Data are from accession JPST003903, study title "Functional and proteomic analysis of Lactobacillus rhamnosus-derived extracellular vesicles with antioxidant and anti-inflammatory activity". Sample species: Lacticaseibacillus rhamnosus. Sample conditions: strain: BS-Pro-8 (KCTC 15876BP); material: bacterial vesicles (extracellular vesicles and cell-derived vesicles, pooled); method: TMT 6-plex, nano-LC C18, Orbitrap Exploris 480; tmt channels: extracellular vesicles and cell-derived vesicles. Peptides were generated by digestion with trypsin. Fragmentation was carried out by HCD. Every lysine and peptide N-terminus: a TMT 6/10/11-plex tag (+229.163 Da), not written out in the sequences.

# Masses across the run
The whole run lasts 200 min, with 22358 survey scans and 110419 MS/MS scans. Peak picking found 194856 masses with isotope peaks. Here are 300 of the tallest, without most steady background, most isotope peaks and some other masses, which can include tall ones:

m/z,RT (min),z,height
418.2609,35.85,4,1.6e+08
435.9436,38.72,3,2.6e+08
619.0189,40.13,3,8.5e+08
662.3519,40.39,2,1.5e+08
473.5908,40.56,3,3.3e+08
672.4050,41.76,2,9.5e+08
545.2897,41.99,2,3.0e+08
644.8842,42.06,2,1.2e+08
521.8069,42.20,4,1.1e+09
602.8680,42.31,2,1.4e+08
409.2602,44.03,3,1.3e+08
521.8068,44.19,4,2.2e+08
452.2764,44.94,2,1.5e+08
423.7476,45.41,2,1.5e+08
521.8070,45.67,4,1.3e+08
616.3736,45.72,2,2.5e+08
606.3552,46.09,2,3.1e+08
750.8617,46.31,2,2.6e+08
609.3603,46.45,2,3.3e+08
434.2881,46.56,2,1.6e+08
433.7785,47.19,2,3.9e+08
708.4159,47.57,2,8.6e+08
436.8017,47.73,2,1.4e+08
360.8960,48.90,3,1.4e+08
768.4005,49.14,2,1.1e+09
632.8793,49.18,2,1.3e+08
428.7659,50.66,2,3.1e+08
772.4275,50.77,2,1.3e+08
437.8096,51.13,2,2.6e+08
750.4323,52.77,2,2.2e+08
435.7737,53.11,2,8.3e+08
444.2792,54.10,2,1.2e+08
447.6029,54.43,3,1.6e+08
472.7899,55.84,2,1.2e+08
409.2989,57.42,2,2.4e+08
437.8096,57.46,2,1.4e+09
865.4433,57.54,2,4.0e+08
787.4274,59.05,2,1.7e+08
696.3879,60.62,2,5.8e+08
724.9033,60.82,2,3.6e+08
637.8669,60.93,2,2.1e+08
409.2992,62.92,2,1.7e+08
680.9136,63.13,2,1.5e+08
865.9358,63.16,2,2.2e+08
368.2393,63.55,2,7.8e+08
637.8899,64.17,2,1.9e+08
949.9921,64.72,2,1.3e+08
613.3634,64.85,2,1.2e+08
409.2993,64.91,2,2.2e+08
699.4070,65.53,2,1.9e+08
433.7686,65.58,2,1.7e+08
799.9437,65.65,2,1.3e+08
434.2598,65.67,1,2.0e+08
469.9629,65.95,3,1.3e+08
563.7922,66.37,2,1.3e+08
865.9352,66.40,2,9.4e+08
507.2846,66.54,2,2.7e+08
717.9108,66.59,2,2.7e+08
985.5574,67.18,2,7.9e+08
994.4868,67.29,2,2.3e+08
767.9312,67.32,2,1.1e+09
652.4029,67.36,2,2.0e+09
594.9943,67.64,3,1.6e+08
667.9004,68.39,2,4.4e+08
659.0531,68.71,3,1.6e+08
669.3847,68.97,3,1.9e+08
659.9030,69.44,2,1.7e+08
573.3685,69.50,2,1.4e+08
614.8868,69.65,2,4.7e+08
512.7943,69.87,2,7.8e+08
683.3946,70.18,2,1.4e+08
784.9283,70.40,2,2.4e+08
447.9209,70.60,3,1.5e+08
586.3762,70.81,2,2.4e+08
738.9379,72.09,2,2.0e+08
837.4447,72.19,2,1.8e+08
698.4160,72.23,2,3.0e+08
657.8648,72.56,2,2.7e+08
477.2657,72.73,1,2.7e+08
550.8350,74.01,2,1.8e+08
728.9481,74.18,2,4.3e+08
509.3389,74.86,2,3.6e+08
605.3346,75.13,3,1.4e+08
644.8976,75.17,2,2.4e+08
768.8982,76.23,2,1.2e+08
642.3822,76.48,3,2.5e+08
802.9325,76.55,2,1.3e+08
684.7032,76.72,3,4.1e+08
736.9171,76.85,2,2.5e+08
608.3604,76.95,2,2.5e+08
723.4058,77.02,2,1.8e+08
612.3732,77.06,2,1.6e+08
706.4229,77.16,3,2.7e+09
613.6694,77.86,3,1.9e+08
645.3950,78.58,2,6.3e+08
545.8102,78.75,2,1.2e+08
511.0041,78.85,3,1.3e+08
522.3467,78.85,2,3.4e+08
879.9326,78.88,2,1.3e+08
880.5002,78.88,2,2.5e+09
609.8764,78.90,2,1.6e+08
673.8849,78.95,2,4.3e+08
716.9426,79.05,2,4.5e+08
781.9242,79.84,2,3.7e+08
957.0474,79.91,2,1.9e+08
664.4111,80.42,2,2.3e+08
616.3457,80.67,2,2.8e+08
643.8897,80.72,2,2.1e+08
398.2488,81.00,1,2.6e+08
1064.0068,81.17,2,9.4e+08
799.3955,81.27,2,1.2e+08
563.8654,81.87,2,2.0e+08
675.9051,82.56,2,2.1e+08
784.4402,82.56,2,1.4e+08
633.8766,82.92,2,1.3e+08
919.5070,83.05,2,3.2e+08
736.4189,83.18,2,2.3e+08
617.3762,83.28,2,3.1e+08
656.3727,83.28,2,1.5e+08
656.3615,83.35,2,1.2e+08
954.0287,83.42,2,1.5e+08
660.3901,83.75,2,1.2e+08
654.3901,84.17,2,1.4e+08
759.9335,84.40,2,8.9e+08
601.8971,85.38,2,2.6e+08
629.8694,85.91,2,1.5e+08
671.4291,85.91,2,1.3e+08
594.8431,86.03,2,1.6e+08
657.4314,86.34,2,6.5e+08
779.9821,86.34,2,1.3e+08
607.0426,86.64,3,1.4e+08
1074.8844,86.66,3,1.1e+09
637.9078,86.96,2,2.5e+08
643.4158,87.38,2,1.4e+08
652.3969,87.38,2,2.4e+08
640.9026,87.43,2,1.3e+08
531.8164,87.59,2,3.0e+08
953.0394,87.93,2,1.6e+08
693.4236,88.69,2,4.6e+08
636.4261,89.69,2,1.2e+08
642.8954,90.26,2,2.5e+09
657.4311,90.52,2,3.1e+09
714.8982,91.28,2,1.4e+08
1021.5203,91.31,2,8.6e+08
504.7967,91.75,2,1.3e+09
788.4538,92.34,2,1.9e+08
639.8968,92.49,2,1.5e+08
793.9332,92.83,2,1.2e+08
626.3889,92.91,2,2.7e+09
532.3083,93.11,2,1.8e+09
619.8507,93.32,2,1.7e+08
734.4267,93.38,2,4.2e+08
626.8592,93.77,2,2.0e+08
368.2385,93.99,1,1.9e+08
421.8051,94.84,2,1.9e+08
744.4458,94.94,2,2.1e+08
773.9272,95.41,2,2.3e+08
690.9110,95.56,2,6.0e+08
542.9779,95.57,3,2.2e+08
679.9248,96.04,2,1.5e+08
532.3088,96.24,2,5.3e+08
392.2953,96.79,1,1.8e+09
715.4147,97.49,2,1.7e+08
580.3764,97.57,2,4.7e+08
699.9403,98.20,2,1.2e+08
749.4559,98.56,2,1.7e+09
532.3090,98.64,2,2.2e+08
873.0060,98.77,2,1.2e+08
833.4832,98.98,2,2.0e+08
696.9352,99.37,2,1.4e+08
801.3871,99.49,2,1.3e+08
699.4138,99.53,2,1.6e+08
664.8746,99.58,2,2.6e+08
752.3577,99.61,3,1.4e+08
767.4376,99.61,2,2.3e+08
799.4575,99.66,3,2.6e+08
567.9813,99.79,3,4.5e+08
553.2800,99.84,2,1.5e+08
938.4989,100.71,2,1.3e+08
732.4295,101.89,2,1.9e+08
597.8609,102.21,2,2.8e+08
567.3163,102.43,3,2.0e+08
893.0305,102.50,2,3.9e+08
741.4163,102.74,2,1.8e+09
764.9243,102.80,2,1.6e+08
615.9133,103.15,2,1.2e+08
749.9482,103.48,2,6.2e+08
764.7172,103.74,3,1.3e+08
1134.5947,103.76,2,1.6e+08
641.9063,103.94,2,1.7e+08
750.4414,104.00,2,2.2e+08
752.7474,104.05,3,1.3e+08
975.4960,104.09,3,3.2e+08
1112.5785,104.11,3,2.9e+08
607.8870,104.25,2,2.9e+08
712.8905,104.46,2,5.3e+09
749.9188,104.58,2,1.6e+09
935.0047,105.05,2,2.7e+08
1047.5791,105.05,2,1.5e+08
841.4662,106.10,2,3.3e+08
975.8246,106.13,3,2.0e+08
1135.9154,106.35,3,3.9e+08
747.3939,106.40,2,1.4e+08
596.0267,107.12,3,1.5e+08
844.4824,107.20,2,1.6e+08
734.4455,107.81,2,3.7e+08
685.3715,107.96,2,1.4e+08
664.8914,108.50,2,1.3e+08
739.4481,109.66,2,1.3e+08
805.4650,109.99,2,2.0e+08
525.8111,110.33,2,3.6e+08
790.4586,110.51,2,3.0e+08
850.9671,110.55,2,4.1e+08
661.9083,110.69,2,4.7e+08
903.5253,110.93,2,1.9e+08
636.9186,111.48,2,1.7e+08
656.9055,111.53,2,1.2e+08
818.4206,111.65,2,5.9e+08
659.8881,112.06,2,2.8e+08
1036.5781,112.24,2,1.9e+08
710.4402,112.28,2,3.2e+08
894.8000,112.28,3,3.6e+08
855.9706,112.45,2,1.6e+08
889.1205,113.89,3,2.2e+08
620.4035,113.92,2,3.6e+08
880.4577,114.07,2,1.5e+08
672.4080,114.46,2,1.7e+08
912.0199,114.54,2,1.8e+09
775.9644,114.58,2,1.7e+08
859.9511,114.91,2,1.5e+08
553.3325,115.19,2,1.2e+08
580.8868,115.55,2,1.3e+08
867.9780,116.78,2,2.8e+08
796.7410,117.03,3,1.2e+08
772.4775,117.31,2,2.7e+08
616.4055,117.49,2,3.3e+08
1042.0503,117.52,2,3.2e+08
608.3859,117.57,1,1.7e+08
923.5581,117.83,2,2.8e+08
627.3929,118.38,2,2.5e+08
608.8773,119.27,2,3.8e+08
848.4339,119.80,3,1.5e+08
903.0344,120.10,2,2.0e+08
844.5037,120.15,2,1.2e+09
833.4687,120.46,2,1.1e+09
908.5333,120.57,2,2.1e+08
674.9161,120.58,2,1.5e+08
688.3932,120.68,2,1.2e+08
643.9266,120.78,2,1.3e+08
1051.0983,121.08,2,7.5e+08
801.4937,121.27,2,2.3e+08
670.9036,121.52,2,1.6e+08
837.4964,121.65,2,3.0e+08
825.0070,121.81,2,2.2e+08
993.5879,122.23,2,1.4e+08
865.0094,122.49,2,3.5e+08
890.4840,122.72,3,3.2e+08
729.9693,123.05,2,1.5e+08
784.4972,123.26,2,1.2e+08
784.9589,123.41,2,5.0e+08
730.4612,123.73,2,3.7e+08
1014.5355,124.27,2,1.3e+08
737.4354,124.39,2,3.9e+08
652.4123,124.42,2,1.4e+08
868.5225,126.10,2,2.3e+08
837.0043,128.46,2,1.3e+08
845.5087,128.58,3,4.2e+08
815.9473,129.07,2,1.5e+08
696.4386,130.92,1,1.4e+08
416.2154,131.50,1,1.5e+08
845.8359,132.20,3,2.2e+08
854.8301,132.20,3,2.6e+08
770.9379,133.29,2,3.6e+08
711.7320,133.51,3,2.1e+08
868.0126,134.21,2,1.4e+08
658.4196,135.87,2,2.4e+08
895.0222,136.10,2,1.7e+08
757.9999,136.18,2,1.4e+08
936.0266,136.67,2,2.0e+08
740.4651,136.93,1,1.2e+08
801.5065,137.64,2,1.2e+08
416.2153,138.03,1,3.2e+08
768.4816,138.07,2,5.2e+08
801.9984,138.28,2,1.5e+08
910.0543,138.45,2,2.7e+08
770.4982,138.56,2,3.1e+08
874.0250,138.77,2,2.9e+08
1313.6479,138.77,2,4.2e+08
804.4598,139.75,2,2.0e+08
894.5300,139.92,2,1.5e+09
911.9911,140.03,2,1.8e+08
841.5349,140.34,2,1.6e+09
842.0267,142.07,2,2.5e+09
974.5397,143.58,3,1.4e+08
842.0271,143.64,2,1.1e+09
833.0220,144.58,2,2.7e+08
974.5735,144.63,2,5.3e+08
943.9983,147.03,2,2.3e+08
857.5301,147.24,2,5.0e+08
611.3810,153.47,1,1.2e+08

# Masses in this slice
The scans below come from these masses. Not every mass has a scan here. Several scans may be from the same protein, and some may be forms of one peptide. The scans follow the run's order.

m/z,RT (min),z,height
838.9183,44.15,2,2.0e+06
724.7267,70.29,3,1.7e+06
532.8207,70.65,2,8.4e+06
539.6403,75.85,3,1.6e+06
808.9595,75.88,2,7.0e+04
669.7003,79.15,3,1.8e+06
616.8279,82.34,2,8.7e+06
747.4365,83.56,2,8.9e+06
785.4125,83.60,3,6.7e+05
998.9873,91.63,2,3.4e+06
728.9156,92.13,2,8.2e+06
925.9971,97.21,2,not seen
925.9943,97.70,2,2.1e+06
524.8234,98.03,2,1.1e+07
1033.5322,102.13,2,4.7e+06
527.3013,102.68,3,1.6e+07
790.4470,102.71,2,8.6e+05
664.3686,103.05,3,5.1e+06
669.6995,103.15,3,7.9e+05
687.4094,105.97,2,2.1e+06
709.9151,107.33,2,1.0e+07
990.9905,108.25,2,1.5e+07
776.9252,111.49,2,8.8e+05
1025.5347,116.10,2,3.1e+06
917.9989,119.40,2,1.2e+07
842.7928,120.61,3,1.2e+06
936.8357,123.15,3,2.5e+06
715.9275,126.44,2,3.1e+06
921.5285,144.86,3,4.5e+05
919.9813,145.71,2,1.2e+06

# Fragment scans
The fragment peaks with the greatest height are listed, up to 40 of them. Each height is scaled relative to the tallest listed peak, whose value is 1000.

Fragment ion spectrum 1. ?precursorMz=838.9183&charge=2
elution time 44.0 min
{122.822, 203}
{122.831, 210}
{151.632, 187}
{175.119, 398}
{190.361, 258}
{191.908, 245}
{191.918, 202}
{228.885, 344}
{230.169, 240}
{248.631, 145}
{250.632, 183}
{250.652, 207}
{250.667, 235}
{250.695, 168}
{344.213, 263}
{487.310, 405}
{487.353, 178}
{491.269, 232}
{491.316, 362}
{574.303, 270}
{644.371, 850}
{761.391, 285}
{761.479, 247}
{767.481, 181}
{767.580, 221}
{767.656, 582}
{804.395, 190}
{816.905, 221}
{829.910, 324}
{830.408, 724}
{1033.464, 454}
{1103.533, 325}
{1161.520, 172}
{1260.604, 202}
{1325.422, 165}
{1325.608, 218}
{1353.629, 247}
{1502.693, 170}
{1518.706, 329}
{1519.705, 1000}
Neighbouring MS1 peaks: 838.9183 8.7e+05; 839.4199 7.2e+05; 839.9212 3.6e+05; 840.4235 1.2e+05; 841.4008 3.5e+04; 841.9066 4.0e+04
Marked peaks: y1 175.119 | y5 644.371 | y9 1103.533 | b1 344.213 | b3 574.303 | b5 804.395 | b7 1033.464 | b8 1161.520 | precursor-H2O²⁺ 829.910 | precursor-NH3²⁺ 830.408 | tag ion 230.169
Sequences that fit:
- NTETENDQVLER (very strong)
Protein: PIN/TRAM domain-containing protein (BWR10_11195, A0A0D6U697)

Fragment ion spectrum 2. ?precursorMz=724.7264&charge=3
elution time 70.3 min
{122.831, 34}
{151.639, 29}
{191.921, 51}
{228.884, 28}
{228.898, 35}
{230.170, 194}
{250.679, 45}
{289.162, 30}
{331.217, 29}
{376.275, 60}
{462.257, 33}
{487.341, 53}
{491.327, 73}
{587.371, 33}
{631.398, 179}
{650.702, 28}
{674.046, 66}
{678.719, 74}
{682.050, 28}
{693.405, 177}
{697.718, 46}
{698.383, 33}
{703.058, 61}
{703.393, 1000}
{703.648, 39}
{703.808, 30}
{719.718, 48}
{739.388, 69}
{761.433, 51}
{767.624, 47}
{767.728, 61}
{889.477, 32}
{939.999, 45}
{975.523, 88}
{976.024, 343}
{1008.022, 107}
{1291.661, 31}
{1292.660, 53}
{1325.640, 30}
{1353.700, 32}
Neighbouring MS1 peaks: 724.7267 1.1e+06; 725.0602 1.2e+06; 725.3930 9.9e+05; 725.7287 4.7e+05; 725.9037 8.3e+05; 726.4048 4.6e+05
Marked peaks: y1 376.275 | y4 631.398 | y7²⁺ 587.371 | b1 331.217 | b2 462.257 | precursor-CH4SO³⁺ 703.393 | tag ion 230.170
Sequences that fit:
- TMM(ox)MQMGQKPSAK (weak)
- TMMM(ox)QMGQKPSAK (very weak)
- TMMMQM(ox)GQKPSAK (very weak)
The fragments leave the site open.
Protein: UPF0154 protein BWR10_07725 (BWR10_07725, A0A0D6UD00)

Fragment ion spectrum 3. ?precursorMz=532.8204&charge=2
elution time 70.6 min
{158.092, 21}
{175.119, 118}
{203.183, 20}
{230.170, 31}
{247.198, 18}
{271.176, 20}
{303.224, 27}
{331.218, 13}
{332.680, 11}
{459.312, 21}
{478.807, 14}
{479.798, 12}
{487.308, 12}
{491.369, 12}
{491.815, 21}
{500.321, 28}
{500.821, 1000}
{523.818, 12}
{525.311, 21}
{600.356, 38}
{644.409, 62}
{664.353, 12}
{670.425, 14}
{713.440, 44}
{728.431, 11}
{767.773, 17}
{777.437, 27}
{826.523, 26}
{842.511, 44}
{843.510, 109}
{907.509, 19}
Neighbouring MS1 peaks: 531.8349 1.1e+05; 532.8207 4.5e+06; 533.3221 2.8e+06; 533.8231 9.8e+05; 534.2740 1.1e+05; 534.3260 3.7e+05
Marked peaks: y1 175.119 | b1 331.218 | b4 664.353 | b5 777.437 | y1-NH3 158.092 | y2-NH3 271.176 | y6-CH4SO 670.425 | b4-CH4SO 600.356 | b5-CH4SO 713.440 | b6-CH4SO 826.523 | a1 303.224 | precursor-CH4SO²⁺ 500.821 | precursor-H2O²⁺ 523.818 | tag ion 230.170
Sequences that fit:
- TM(ox)VSLLR (strong)
Protein: Chromosome partitioning protein ParB (BWR10_11270, A0A0D6U674)

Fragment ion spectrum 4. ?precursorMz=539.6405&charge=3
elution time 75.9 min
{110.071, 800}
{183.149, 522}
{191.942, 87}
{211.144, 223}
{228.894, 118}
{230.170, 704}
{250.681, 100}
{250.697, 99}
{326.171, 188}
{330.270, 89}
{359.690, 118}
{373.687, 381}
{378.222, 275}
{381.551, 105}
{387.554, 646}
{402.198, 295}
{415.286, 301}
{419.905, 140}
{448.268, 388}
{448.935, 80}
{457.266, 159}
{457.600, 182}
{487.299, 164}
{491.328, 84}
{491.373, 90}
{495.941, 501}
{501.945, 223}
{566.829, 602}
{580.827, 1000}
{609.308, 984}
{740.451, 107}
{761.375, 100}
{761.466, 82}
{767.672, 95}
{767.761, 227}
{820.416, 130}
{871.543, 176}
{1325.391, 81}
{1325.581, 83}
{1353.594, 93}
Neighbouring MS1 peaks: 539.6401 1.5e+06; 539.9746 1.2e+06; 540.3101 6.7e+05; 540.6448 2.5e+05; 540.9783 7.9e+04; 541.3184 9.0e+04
Marked peaks: y4 457.266 | y6 871.543 | b3 609.308 | b4²⁺ 373.687 | b5²⁺ 402.198 | b6²⁺ 580.827 | int(PID) 326.171 | imm(H) 110.071 | tag ion 230.170
Sequences that fit:
- TYDHGKPIDL (strong)
Protein: Acetyltransferase (BWR10_00175, A0A508YJE8)

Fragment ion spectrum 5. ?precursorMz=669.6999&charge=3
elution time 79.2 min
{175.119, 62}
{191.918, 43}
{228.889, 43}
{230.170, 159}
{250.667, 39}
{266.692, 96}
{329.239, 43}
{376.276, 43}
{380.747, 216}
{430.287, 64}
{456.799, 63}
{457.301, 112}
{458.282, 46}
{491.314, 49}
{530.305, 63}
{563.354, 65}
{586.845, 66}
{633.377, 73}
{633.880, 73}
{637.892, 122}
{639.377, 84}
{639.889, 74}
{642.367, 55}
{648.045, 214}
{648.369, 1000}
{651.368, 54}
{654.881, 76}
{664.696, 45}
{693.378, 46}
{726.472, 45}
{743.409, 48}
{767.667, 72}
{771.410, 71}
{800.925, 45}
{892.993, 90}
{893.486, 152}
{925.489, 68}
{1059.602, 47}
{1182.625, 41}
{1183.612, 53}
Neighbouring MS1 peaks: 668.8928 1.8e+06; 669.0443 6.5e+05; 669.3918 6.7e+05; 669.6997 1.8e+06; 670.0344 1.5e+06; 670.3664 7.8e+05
Marked peaks: y1 175.119 | y2²⁺ 266.692 | y4²⁺ 380.747 | y7 1059.602 | y7²⁺ 530.305 | y8²⁺ 586.845 | y9²⁺ 651.368 | b2 458.282 | y9-H2O²⁺ 642.367 | y10-NH3²⁺ 693.378 | b5-CH4SO 771.410 | b9-CH4SO 1183.612 | a2 430.287 | precursor-CH4SO³⁺ 648.369 | tag ion 230.170
Sequences that fit:
- IDM(ox)TELPSDVEKR (very strong)
Protein: Chromosome partitioning protein ParB (BWR10_11270, A0A0D6U674)

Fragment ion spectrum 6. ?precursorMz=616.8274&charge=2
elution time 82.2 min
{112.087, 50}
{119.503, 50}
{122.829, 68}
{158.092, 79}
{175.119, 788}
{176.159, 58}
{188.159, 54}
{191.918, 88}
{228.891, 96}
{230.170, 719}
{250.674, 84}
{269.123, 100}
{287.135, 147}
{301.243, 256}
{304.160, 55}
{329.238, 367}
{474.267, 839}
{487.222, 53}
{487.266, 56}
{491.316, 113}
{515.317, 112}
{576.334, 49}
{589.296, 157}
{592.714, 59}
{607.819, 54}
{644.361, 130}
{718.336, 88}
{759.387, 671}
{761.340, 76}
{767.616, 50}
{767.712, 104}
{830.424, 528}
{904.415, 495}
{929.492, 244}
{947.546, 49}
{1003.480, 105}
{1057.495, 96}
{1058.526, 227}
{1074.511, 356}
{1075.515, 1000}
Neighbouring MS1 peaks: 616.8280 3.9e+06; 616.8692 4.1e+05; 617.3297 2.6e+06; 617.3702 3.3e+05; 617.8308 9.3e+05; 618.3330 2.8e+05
Marked peaks: y1 175.119 | y2 304.160 | y4 474.267 | y5 589.296 | y6 718.336 | y7 904.415 | b1 329.238 | b2 515.317 | b3 644.361 | b4 759.387 | b5 830.424 | b6 929.492 | b7 1058.526 | y1-NH3 158.092 | y2-NH3 287.135 | a1 301.243 | precursor-H2O²⁺ 607.819 | imm(R-NH3) 112.087 | tag ion 230.170
Sequences that fit:
- VWEDAVER (very strong)
Protein: Chromosome partitioning protein ParB (BWR10_11270, A0A0D6U674)

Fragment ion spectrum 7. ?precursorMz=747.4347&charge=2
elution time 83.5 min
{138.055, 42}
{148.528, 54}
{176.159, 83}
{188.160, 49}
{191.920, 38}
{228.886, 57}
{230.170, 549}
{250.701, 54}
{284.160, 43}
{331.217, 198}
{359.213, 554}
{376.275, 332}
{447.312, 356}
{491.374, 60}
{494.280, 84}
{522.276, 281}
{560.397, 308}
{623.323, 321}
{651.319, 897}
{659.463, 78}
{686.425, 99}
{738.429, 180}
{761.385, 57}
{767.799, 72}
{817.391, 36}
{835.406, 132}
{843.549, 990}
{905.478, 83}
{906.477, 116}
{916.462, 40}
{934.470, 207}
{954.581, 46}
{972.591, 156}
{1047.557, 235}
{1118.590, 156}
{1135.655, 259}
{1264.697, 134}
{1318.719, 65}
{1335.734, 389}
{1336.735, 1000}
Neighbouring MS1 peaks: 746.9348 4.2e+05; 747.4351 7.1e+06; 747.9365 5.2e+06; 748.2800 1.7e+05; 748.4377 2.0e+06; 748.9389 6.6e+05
Marked peaks: y1 376.275 | y2 447.312 | y3 560.397 | y4 659.463 | y6 843.549 | y7 972.591 | y8 1135.655 | b1 359.213 | b2 522.276 | b3 651.319 | b5 835.406 | b6 934.470 | b7 1047.557 | b8 1118.590 | y7-H2O 954.581 | b5-H2O 817.391 | b6-H2O 916.462 | a1 331.217 | a2 494.280 | a3 623.323 | a6 906.477 | precursor-H2O²⁺ 738.429 | int(PSV) 284.160 | tag ion 230.170
Sequences that fit:
- EYEPSVIAK (very strong)
Protein: Arginine--tRNA ligase (argS, A0AB74IDT8)

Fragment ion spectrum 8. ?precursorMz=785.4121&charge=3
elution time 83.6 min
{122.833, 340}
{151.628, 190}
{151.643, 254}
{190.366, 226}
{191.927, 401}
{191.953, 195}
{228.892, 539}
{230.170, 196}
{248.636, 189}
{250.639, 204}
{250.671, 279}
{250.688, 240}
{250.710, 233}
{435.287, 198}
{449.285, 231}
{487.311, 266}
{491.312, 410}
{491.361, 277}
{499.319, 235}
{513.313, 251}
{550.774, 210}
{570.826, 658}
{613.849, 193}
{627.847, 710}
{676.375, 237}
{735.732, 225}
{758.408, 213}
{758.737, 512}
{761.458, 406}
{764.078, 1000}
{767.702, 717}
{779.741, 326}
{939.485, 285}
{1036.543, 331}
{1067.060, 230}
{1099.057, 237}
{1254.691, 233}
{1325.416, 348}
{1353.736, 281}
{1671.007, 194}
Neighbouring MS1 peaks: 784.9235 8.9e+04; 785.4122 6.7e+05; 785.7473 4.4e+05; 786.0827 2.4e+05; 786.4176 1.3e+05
Marked peaks: y9²⁺ 550.774 | b3²⁺ 449.285 | b4²⁺ 513.313 | b5²⁺ 570.826 | b6 1254.691 | b6²⁺ 627.847 | b7²⁺ 676.375 | y8-CH4SO 939.485 | y9-CH4SO 1036.543 | precursor-CH4SO³⁺ 764.078 | precursor-NH3³⁺ 779.741 | tag ion 230.170
Sequences that fit:
- KYFQDNPPVNEEM(ox)LR (strong)
Protein: UPF0154 protein BWR10_07725 (BWR10_07725, A0A0D6UD00)

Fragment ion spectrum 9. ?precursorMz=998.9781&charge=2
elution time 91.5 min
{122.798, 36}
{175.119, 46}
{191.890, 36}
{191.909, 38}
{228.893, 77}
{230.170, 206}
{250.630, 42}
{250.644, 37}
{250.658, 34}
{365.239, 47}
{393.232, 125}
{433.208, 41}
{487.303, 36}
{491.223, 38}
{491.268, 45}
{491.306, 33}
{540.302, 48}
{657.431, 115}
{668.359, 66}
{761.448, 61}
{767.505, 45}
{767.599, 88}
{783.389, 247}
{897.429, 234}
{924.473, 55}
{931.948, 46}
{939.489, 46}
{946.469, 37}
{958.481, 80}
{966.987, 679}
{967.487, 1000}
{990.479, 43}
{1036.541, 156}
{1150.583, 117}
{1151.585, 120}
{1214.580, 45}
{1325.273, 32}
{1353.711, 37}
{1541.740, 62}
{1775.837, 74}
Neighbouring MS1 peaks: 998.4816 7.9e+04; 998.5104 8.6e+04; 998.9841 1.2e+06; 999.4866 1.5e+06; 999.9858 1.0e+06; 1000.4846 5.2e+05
Marked peaks: y1 175.119 | y10 1214.580 | b1 393.232 | b2 540.302 | b3 668.359 | b4 783.389 | b5 897.429 | y8-CH4SO 939.489 | y9-CH4SO 1036.541 | y10-CH4SO 1150.583 | a1 365.239 | precursor-CH4SO²⁺ 966.987 | precursor-NH3²⁺ 990.479 | tag ion 230.170 | precursor-CH4SO²⁺ M+1 967.487 | y10-CH4SO M+1 1151.585
Sequences that fit:
- YFQDNPPVNEEM(ox)LR (strong)
Protein: UPF0154 protein BWR10_07725 (BWR10_07725, A0A0D6UD00)

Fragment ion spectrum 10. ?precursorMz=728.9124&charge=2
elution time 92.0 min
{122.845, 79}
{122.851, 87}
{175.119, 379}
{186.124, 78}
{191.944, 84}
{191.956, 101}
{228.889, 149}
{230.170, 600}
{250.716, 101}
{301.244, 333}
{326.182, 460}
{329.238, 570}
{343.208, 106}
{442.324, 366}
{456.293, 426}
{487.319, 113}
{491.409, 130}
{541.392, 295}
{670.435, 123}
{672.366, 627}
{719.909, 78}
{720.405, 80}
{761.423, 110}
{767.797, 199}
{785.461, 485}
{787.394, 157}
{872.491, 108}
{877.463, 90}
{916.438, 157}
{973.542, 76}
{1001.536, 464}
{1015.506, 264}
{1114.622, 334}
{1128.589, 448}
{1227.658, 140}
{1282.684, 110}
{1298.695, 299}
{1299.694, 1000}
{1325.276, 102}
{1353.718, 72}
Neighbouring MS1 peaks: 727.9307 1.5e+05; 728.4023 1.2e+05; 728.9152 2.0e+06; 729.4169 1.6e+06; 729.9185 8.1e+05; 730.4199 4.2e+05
Marked peaks: y1 175.119 | y3 343.208 | y4 456.293 | y6 672.366 | y7 787.394 | y8 916.438 | y9 1015.506 | y10 1128.589 | b1 329.238 | b2 442.324 | b3 541.392 | b4 670.435 | b5 785.461 | b6 872.491 | b7 1001.536 | b8 1114.622 | y3-NH3 326.182 | a1 301.244 | a7 973.542 | precursor-H2O²⁺ 719.909 | precursor-NH3²⁺ 720.405 | tag ion 230.170
Sequences that fit:
- VLVEDSELPAR (very strong)
Protein: Arginine--tRNA ligase (argS, A0AB74IDT8)

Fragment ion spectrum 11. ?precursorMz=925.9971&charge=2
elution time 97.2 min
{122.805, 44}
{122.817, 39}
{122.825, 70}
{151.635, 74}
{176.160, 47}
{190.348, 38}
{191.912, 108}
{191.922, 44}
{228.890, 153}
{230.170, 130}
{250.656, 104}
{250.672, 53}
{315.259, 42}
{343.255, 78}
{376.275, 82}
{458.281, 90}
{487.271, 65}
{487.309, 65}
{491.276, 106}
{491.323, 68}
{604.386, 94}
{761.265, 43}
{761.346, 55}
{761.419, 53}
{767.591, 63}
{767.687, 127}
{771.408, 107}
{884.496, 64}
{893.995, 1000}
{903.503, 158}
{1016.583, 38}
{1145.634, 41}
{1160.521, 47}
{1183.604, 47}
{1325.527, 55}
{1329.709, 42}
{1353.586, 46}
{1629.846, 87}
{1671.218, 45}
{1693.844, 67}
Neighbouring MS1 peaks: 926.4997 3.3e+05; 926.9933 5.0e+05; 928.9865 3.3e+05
Marked peaks: y1 376.275 | y3 604.386 | y6 903.503 | y7 1016.583 | y8 1145.634 | b1 343.255 | b2 458.281 | y2-H2O 487.309 | y10-CH4SO 1329.709 | b5-CH4SO 771.408 | b6-CH4SO 884.496 | b9-CH4SO 1183.604 | a1 315.259 | precursor-CH4SO²⁺ 893.995 | tag ion 230.170
Sequences that fit:
- IDM(ox)TELPSDVEK (very strong)
Protein: Chromosome partitioning protein ParB (BWR10_11270, A0A0D6U674)

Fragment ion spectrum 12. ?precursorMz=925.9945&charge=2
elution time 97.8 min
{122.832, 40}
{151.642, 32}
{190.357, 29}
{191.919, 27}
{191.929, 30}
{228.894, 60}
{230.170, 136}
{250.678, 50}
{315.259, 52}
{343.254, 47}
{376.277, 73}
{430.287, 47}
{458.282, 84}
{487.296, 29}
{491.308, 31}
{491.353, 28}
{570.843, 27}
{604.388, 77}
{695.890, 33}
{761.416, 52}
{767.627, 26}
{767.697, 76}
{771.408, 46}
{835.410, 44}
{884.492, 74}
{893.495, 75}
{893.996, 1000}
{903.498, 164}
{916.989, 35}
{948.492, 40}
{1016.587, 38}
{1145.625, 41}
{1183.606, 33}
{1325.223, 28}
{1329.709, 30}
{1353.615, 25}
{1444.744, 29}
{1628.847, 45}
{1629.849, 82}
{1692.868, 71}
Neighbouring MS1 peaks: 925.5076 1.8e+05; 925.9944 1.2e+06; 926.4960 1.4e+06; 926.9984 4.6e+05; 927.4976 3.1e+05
The same precursor as scan 11. The peaks in common include scan 11's b1, b2, y1, y3, y6, y7 and y8.
Marked peaks: y1 376.277 | y3 604.388 | y6 903.498 | y7 1016.587 | y8 1145.625 | b1 343.254 | b2 458.282 | b5 835.410 | b6 948.492 | y10-CH4SO 1329.709 | y11-CH4SO 1444.744 | b5-CH4SO 771.408 | b6-CH4SO 884.492 | b9-CH4SO 1183.606 | a1 315.259 | a2 430.287 | precursor-CH4SO²⁺ 893.996 | precursor-H2O²⁺ 916.989 | tag ion 230.170
Sequences that fit:
- IDM(ox)TELPSDVEK (very strong)
Protein: Chromosome partitioning protein ParB (BWR10_11270, A0A0D6U674)

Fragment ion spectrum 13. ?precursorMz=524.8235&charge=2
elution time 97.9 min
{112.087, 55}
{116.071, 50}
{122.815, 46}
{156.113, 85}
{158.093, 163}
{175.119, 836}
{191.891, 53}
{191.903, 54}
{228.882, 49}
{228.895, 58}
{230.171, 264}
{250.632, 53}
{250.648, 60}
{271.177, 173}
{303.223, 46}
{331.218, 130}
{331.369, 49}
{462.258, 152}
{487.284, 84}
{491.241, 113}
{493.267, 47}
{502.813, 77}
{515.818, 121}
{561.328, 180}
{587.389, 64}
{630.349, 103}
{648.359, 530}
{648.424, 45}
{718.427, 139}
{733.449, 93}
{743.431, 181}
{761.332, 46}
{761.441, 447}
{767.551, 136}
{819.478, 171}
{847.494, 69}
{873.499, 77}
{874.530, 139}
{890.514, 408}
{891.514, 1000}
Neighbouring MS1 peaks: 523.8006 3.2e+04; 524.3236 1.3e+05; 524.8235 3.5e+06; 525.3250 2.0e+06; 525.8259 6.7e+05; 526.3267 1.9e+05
Relative to scan 3, this peptide measures about 15.99 Da lighter. Shared peaks include scan 3's b1 and y1. Moved by the same mass: that scan's b4 to 648.359, b5 to 761.441.
Marked peaks: y1 175.119 | y5 587.389 | y6 718.427 | b1 331.218 | b2 462.258 | b3 561.328 | b4 648.359 | b5 761.441 | b6 874.530 | y1-NH3 158.093 | y2-NH3 271.177 | b4-H2O 630.349 | b5-H2O 743.431 | a1 303.223 | a5 733.449 | precursor-H2O²⁺ 515.818 | imm(R-NH3) 112.087 | tag ion 230.171
Sequences that fit:
- TMVSLLR (very strong)
Protein: Chromosome partitioning protein ParB (BWR10_11270, A0A0D6U674)

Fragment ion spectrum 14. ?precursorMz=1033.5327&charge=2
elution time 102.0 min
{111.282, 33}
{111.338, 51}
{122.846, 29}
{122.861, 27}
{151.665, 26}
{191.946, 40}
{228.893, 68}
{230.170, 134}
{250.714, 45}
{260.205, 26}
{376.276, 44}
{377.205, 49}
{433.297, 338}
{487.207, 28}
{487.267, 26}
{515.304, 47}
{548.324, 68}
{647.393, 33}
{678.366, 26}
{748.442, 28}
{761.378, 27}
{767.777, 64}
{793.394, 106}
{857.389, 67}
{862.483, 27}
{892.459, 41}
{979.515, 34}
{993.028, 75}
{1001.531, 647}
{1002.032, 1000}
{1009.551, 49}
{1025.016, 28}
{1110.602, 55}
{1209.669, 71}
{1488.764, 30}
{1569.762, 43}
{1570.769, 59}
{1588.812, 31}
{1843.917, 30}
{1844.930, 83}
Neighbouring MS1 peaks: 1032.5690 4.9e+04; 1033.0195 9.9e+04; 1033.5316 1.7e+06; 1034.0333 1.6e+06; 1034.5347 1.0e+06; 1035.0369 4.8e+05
Marked peaks: y1 376.276 | y2 433.297 | y3 548.324 | y4 647.393 | y5 748.442 | y6 862.483 | y7 1009.551 | y8 1110.602 | y9 1209.669 | y12 1588.812 | b1 377.205 | b5 857.389 | b3-CH4SO 515.304 | b4-CH4SO 678.366 | b5-CH4SO 793.394 | b6-CH4SO 892.459 | b12-CH4SO 1569.762 | precursor-CH4SO²⁺ 1001.531 | precursor-NH3²⁺ 1025.016 | tag ion 230.170 | precursor-CH4SO²⁺ M+1 1002.032 | b12-CH4SO M+1 1570.769
Sequences that fit:
- M(ox)TTYDVTFNTVDGK (very strong)
Protein: Chromosome partitioning protein ParB (BWR10_11270, A0A0D6U674)

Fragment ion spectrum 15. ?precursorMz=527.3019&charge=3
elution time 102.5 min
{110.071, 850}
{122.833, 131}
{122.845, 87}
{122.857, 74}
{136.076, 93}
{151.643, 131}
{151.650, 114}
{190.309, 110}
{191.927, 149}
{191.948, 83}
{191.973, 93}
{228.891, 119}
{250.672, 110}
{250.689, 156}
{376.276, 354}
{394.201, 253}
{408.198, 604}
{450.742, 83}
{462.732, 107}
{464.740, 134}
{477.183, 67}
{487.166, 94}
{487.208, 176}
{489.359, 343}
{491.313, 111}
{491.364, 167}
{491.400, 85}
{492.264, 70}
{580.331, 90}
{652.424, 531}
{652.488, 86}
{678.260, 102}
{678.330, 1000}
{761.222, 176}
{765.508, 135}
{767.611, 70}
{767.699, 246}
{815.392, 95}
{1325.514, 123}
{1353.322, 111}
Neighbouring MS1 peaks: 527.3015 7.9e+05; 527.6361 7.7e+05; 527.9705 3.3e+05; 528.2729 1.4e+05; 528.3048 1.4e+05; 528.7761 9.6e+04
Marked peaks: y1 376.276 | y2 489.359 | y3 652.424 | y4 765.508 | b2 492.264 | b4 678.330 | b5 815.392 | b5²⁺ 408.198 | b6²⁺ 464.740 | imm(H) 110.071 | imm(Y) 136.076
Sequences that fit:
- FDADHLYIK (very strong)
Protein: Chromosome partitioning protein ParB (BWR10_11270, A0A0D6U674)

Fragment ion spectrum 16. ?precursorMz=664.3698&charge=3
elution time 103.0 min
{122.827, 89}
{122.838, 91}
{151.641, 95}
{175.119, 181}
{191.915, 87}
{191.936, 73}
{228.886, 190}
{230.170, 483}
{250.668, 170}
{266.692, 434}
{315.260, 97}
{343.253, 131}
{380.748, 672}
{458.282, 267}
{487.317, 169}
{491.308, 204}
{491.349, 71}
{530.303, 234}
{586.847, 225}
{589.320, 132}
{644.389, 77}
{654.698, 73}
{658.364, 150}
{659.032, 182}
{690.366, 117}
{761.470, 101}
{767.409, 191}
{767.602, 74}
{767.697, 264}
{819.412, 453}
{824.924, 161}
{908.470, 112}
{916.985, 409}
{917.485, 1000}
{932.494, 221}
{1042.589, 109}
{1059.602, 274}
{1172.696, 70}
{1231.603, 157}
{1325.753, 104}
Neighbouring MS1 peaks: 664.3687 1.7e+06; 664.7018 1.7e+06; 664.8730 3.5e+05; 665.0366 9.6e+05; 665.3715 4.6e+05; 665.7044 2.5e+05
Against scan 5, the neutral mass is about 15.99 Da lighter. Recurring here: scan 5's b2, y1, y2²⁺, y4²⁺, y7, y7²⁺ and y8²⁺.
Marked peaks: y1 175.119 | y2²⁺ 266.692 | y4²⁺ 380.748 | y7 1059.602 | y7²⁺ 530.303 | y8 1172.696 | y8²⁺ 586.847 | y11²⁺ 767.409 | y12²⁺ 824.924 | b1 343.253 | b2 458.282 | b3 589.320 | b4 690.366 | b5 819.412 | b6 932.494 | b9 1231.603 | y3-NH3 644.389 | a1 315.260 | precursor-H2O³⁺ 658.364 | tag ion 230.170
Sequences that fit:
- IDMTELPSDVEKR (very strong)
Protein: Chromosome partitioning protein ParB (BWR10_11270, A0A0D6U674)

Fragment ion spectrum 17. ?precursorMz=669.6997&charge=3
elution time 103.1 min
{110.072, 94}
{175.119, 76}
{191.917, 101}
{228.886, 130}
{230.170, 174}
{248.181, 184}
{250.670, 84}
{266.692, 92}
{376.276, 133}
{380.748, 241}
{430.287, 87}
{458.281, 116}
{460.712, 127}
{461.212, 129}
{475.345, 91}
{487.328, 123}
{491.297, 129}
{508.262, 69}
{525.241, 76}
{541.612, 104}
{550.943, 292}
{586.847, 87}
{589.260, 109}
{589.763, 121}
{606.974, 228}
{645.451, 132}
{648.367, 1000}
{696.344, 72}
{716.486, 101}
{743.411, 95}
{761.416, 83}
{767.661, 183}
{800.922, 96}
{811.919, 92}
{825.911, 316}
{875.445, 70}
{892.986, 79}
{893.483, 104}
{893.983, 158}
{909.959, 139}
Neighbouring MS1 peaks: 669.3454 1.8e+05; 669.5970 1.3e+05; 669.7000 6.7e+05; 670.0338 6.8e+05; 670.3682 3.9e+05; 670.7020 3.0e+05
Marked peaks: y1 376.276 | y2 475.345 | y4 645.451 | y5 716.486 | b6²⁺ 460.712 | b9²⁺ 589.260 | imm(H) 110.072 | tag ion 230.170 | b6²⁺ M+1 461.212 | b9²⁺ M+1 589.763
Sequences that fit:
- DHGSFM(ox)AGEIAGLVK via the M+1 peak (strong)

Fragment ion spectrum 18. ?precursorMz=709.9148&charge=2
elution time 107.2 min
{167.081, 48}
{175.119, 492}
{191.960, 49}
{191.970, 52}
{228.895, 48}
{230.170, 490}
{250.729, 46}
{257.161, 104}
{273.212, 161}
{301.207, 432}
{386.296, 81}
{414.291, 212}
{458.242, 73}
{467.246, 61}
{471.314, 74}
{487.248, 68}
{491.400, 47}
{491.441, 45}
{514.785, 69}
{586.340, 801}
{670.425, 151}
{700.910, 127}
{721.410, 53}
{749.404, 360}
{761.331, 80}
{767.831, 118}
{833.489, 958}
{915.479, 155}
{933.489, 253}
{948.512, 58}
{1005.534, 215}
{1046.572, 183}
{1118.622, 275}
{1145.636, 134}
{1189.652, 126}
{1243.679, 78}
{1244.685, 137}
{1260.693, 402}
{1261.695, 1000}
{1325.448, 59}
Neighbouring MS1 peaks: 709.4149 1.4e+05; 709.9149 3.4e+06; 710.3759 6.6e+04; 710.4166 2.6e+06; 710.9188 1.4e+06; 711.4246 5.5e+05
Marked peaks: y1 175.119 | y6 670.425 | y7 833.489 | y8 948.512 | y9 1005.534 | y10 1118.622 | b1 301.207 | b2 414.291 | b3 471.314 | b4 586.340 | b5 749.404 | b7 933.489 | b8 1046.572 | b9 1145.636 | y2-NH3 257.161 | b7-H2O 915.479 | a1 273.212 | a2 386.296 | a5 721.410 | precursor-H2O²⁺ 700.910 | tag ion 230.170
Sequences that fit:
- ALGDYPSIVVR (very strong)
Protein: Arginine--tRNA ligase (argS, A0AB74IDT8)

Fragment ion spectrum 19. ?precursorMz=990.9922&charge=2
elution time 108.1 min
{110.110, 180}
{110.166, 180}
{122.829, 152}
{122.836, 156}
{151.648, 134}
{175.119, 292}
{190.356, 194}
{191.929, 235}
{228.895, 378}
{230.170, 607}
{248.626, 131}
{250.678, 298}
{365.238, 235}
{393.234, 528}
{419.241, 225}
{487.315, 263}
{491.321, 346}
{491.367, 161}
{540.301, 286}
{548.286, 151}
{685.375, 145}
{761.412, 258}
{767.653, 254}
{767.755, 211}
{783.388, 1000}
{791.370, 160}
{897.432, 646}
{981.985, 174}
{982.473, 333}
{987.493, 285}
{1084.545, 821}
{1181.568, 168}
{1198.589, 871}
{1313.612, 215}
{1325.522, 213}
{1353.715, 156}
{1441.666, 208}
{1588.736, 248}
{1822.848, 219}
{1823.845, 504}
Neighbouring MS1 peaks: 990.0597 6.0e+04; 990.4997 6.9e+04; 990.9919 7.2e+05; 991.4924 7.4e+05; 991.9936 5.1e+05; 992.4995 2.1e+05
Relative to scan 9, the neutral mass is about 15.97 Da lighter. The peaks in common include that scan's b1, b2, b4, b5 and y1. Shifted by that mass: that scan's y10 to 1198.589.
Marked peaks: y1 175.119 | y3 419.241 | y4 548.286 | y6 791.370 | y8 987.493 | y9 1084.545 | y10 1198.589 | y11 1313.612 | y12 1441.666 | y13 1588.736 | b1 393.234 | b2 540.301 | b4 783.388 | b5 897.432 | y10-NH3 1181.568 | a1 365.238 | precursor-H2O²⁺ 981.985 | precursor-NH3²⁺ 982.473 | tag ion 230.170
Sequences that fit:
- YFQDNPPVNEEMLR (very strong)
Protein: UPF0154 protein BWR10_07725 (BWR10_07725, A0A0D6UD00)

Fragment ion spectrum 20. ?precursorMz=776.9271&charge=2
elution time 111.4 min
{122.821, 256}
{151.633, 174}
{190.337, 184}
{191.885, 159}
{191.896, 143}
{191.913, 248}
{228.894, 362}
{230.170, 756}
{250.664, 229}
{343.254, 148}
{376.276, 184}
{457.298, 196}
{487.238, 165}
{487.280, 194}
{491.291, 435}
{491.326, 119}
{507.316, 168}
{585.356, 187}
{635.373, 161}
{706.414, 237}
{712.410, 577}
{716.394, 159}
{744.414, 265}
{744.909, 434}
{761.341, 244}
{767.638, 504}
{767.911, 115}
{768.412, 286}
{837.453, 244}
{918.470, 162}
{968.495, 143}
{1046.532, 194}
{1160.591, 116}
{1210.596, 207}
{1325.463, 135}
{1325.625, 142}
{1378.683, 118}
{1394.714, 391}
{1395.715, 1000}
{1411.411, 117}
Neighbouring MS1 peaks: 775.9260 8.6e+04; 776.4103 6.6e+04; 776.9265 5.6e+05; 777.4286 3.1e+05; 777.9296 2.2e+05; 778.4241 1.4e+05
Marked peaks: y1 376.276 | y2 507.316 | y3 635.373 | y4 706.414 | y5 837.453 | y6 968.495 | y8 1210.596 | b1 343.254 | b2 457.298 | b3 585.356 | b4 716.394 | b6 918.470 | b7 1046.532 | precursor-H2O²⁺ 767.911 | precursor-NH3²⁺ 768.412 | tag ion 230.170
Sequences that fit:
- LNQMMAQMK (very strong)
Protein: UPF0154 protein BWR10_07725 (BWR10_07725, A0A0D6UD00)

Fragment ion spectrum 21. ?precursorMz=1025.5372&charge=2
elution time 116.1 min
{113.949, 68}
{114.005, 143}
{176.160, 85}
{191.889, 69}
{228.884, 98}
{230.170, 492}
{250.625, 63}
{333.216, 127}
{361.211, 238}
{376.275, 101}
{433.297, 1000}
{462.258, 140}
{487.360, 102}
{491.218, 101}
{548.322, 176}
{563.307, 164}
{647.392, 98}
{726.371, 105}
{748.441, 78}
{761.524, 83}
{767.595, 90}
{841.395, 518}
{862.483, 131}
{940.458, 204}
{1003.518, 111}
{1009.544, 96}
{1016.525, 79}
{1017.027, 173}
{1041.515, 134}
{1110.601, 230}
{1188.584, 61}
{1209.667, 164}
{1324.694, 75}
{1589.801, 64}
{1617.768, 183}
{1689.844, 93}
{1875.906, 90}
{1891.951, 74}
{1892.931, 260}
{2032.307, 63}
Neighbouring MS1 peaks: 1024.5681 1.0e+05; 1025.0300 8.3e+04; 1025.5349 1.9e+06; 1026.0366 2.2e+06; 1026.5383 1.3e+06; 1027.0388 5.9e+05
Relative to scan 14, this peptide measures about 15.99 Da lighter. Shared peaks include scan 14's y2, y3, y4, y5, y6, y7, y8 and y9. Shifted by that mass: that scan's b1 to 361.211, b5 to 841.395.
Marked peaks: y1 376.275 | y2 433.297 | y3 548.322 | y4 647.392 | y5 748.441 | y6 862.483 | y7 1009.544 | y8 1110.601 | y9 1209.667 | y10 1324.694 | y13 1689.844 | b1 361.211 | b2 462.258 | b3 563.307 | b4 726.371 | b5 841.395 | b6 940.458 | b7 1041.515 | b8 1188.584 | b12 1617.768 | a1 333.216 | precursor-H2O²⁺ 1016.525 | precursor-NH3²⁺ 1017.027 | tag ion 230.170
Sequences that fit:
- MTTYDVTFNTVDGK (very strong)
Protein: Chromosome partitioning protein ParB (BWR10_11270, A0A0D6U674)

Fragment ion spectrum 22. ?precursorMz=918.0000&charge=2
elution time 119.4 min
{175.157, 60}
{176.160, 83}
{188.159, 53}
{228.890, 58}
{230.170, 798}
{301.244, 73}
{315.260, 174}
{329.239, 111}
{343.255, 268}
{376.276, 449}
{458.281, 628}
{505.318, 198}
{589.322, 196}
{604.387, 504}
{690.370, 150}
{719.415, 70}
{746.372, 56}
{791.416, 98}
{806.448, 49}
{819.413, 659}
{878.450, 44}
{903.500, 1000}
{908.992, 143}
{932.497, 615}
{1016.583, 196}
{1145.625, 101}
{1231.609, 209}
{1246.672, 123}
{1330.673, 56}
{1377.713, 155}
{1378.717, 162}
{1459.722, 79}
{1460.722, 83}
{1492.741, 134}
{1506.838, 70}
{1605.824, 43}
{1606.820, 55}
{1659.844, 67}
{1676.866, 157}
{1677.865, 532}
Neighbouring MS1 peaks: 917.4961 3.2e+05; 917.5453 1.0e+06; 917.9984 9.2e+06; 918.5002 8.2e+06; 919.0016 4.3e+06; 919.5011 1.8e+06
Compared with scan 12, the neutral mass is about 15.99 Da lighter. Shared peaks include that scan's b1, b2, y1, y3, y6, y7 and y8. Shifted by that mass: scan 12's b5 to 819.413, b6 to 932.497.
Marked peaks: y1 376.276 | y2 505.318 | y3 604.387 | y4 719.415 | y5 806.448 | y6 903.500 | y7 1016.583 | y8 1145.625 | y9 1246.672 | y10 1377.713 | y11 1492.741 | b1 343.255 | b2 458.281 | b3 589.322 | b4 690.370 | b5 819.413 | b6 932.497 | b9 1231.609 | b10 1330.673 | b11 1459.722 | a1 315.260 | a5 791.416 | precursor-H2O²⁺ 908.992 | tag ion 230.170 | y10 M+1 1378.717 | b11 M+1 1460.722
Sequences that fit:
- IDMTELPSDVEK (very strong)
Protein: Chromosome partitioning protein ParB (BWR10_11270, A0A0D6U674)

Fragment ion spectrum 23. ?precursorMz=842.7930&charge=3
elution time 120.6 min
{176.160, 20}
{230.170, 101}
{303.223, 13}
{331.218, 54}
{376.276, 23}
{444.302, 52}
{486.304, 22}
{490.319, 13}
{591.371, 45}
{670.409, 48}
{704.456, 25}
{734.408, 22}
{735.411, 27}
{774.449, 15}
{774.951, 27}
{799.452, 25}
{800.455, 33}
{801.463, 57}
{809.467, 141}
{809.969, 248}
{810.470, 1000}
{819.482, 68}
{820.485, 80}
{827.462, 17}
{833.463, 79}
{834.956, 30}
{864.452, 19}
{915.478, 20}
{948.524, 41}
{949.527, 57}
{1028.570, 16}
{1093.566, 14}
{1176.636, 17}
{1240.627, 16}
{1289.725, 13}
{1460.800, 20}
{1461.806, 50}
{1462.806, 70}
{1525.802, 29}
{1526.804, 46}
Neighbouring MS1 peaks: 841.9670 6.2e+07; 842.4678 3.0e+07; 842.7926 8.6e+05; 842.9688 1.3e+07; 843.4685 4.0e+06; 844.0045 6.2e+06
Marked peaks: y4 486.304 | y8 948.524 | b1 331.218 | b8 1093.566 | b20²⁺ 1176.636 | a1 303.223 | tag ion 230.170
Sequences that fit:
- TM(ox)FGPNVTLVTATHPIDPTLR (strong)
Protein: Acetyltransferase (BWR10_00175, A0A508YJE8)
Likely also present: TLFLDEPM(ox)NK, 2+, precursor 841.47. Ions: y1 376.276 | b2 444.302 | y2 490.319 | b3 591.371 | b4 704.456 | y4 734.408 | b5 819.482

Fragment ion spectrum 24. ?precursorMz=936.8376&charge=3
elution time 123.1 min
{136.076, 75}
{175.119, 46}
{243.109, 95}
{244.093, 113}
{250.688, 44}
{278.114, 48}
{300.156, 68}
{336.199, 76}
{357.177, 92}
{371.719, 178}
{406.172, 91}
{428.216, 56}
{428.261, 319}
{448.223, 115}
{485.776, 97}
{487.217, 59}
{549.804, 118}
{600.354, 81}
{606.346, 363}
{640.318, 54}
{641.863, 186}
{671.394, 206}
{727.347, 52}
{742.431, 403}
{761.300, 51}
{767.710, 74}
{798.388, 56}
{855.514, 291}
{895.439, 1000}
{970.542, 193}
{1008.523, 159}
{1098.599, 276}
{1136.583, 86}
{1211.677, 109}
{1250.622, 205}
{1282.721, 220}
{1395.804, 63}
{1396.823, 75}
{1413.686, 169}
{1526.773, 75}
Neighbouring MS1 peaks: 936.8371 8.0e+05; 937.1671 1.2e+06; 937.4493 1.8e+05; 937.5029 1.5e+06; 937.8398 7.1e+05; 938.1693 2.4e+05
Marked peaks: y1 175.119 | y5 640.318 | y6 727.347 | y7 798.388 | y8 895.439 | y8²⁺ 448.223 | y9 1008.523 | y10 1136.583 | y11 1250.622 | y12 1413.686 | y13 1526.773 | b3 600.354 | b4 671.394 | b5 742.431 | b6 855.514 | b7 970.542 | b8 1098.599 | b9 1211.677 | b10 1282.721 | b11 1395.804 | int(NQ) 243.109 | int(DQ) 244.093 | int(YN) 278.114 | int(AID) 300.156 | int(IDQ) 357.177 | int(YNQ) 406.172 | int(AIDQ) 428.216 | imm(Y) 136.076
Sequences that fit:
- EQLAAIDQLAIYNQIPASHQAER (very strong)
Protein: Acetyltransferase (BWR10_00175, A0A508YJE8)

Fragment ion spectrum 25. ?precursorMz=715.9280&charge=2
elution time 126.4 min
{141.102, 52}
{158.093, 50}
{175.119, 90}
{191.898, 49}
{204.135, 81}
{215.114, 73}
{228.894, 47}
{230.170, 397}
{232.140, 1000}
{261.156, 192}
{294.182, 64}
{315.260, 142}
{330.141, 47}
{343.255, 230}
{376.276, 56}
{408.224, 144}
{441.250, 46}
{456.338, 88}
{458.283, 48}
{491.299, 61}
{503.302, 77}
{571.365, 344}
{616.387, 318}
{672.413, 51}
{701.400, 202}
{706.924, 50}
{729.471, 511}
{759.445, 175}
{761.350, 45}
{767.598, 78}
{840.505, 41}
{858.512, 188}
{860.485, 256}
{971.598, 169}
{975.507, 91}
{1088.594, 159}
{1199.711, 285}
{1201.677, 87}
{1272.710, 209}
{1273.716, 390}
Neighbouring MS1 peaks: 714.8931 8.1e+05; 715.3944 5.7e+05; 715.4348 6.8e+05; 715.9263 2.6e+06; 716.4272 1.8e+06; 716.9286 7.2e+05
Marked peaks: y1 175.119 | y2 232.140 | y8 860.485 | y9 975.507 | y10 1088.594 | b1 343.255 | b2 456.338 | b3 571.365 | b4 672.413 | b5 759.445 | b6 858.512 | b7 971.598 | b9 1199.711 | y1-NH3 158.093 | y2-NH3 215.114 | y3-NH3 330.141 | b6-H2O 840.505 | a1 315.260 | precursor-H2O²⁺ 706.924 | tag ion 230.170
Sequences that fit:
- LLDTSVIIDGR (very strong)
Protein: PIN/TRAM domain-containing protein (BWR10_11195, A0A0D6U697)

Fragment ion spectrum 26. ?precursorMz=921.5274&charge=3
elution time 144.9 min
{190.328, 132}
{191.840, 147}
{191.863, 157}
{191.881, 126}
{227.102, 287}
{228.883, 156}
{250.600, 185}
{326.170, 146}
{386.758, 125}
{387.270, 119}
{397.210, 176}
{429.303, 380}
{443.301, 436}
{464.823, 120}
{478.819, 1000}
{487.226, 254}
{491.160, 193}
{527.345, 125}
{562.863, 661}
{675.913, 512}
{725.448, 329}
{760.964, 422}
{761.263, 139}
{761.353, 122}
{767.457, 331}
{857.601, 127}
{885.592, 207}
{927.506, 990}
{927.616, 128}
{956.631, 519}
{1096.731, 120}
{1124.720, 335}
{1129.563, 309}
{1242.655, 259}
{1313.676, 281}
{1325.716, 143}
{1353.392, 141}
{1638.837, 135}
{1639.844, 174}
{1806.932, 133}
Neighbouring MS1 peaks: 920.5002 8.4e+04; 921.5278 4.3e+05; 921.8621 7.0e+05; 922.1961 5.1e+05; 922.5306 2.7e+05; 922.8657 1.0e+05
Marked peaks: y3 387.270 | y8 927.506 | y10 1129.563 | y11 1242.655 | y12 1313.676 | y15 1638.837 | y17 1806.932 | b3²⁺ 386.758 | b4 885.592 | b4²⁺ 443.301 | b5 956.631 | b5²⁺ 478.819 | b6²⁺ 527.345 | b7 1124.720 | b7²⁺ 562.863 | b9²⁺ 675.913 | b10²⁺ 725.448 | b11²⁺ 760.964 | a4 857.601 | a7 1096.731 | int(PE) 227.102 | int(PEV) 326.170 | int(APEV) 397.210 | y15 M+1 1639.844
Sequences that fit:
- KANIAPAPEVALSDPAAWDVLR (very strong)
Protein: Arginine--tRNA ligase (argS, A0AB74IDT8)

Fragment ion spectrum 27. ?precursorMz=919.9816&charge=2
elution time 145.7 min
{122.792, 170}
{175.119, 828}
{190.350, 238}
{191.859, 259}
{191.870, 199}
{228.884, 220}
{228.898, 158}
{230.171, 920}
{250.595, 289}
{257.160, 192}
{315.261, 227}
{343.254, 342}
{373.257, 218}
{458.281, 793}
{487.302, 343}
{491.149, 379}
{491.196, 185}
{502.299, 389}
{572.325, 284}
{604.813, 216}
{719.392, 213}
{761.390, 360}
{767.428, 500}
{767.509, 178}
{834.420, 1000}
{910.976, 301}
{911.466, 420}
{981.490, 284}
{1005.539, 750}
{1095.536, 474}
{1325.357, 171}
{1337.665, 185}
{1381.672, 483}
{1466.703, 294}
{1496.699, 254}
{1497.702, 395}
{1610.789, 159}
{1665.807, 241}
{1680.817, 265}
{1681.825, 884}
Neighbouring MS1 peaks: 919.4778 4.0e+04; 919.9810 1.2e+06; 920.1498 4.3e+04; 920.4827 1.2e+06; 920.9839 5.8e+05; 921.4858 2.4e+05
Marked peaks: y1 175.119 | y3 373.257 | y4 502.299 | y8 1005.539 | y11 1381.672 | y12 1496.699 | b1 343.254 | b2 458.281 | b3 572.325 | b4 719.392 | b5 834.420 | b6 981.490 | b7 1095.536 | b9 1337.665 | b10 1466.703 | y2-NH3 257.160 | a1 315.261 | precursor-H2O²⁺ 910.976 | precursor-NH3²⁺ 911.466 | tag ion 230.171 | y12 M+1 1497.702
Sequences that fit:
- LDNFDFNLEEVVR (very strong)
Protein: Arginine--tRNA ligase (argS, A0AB74IDT8)

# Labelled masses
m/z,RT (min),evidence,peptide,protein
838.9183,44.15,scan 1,NTETENDQVLER,PIN/TRAM domain-containing protein (A0A0D6U697)
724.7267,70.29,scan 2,TMM(ox)MQMGQKPSAK (site uncertain),UPF0154 protein BWR10_07725 (A0A0D6UD00)
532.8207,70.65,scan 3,TM(ox)VSLLR,Chromosome partitioning protein ParB (A0A0D6U674)
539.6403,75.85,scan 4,TYDHGKPIDL,Acetyltransferase (A0A508YJE8)
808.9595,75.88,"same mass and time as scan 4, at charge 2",TYDHGKPIDL,Acetyltransferase (A0A508YJE8)
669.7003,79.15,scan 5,IDM(ox)TELPSDVEKR,Chromosome partitioning protein ParB (A0A0D6U674)
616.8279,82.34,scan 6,VWEDAVER,Chromosome partitioning protein ParB (A0A0D6U674)
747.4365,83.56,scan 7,EYEPSVIAK,argS
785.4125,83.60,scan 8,KYFQDNPPVNEEM(ox)LR,UPF0154 protein BWR10_07725 (A0A0D6UD00)
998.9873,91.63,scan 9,YFQDNPPVNEEM(ox)LR,UPF0154 protein BWR10_07725 (A0A0D6UD00)
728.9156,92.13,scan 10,VLVEDSELPAR,argS
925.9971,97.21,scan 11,IDM(ox)TELPSDVEK,Chromosome partitioning protein ParB (A0A0D6U674)
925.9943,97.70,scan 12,IDM(ox)TELPSDVEK,Chromosome partitioning protein ParB (A0A0D6U674)
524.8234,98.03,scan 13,TMVSLLR,Chromosome partitioning protein ParB (A0A0D6U674)
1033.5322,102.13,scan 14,M(ox)TTYDVTFNTVDGK,Chromosome partitioning protein ParB (A0A0D6U674)
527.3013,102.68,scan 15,FDADHLYIK,Chromosome partitioning protein ParB (A0A0D6U674)
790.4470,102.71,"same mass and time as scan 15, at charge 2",FDADHLYIK,Chromosome partitioning protein ParB (A0A0D6U674)
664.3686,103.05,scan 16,IDMTELPSDVEKR,Chromosome partitioning protein ParB (A0A0D6U674)
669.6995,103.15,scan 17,DHGSFM(ox)AGEIAGLVK via the M+1 peak,-
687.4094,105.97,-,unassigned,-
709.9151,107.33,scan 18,ALGDYPSIVVR,argS
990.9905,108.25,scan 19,YFQDNPPVNEEMLR,UPF0154 protein BWR10_07725 (A0A0D6UD00)
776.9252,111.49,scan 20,LNQMMAQMK,UPF0154 protein BWR10_07725 (A0A0D6UD00)
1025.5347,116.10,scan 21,MTTYDVTFNTVDGK,Chromosome partitioning protein ParB (A0A0D6U674)
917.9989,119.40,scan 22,IDMTELPSDVEK,Chromosome partitioning protein ParB (A0A0D6U674)
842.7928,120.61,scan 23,TM(ox)FGPNVTLVTATHPIDPTLR,Acetyltransferase (A0A508YJE8)
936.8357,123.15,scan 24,EQLAAIDQLAIYNQIPASHQAER,Acetyltransferase (A0A508YJE8)
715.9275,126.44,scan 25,LLDTSVIIDGR,PIN/TRAM domain-containing protein (A0A0D6U697)
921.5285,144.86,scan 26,KANIAPAPEVALSDPAAWDVLR,argS
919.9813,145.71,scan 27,LDNFDFNLEEVVR,argS

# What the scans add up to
- Scans 1 and 25: 2 peptides of PIN/TRAM domain-containing protein (BWR10_11195, A0A0D6U697). These scans cover residues 147-158 and 169-179 of its 371 residues.
- Scans 2, 8, 9, 19 and 20: 4 peptides of UPF0154 protein BWR10_07725 (BWR10_07725, A0A0D6UD00). These scans cover residues 37-64 and 66-74 of its 81 residues.
- Scans 3, 5, 6, 11, 12, 13, 14, 15, 16, 21 and 22: 6 peptides of Chromosome partitioning protein ParB (BWR10_11270, A0A0D6U674). These scans cover residues 1-14, 30-46, 51-57 and 63-75 of its 94 residues.
- Scans 4, 23 and 24: 3 peptides of Acetyltransferase (BWR10_00175, A0A508YJE8). These scans cover residues 23-45, 101-121 and 191-200 of its 200 residues.
- Scans 7, 10, 18, 26 and 27: 5 peptides of Arginine--tRNA ligase (argS, A0AB74IDT8). These scans cover residues 428-440, 462-494, 498-506 and 524-534 of its 560 residues.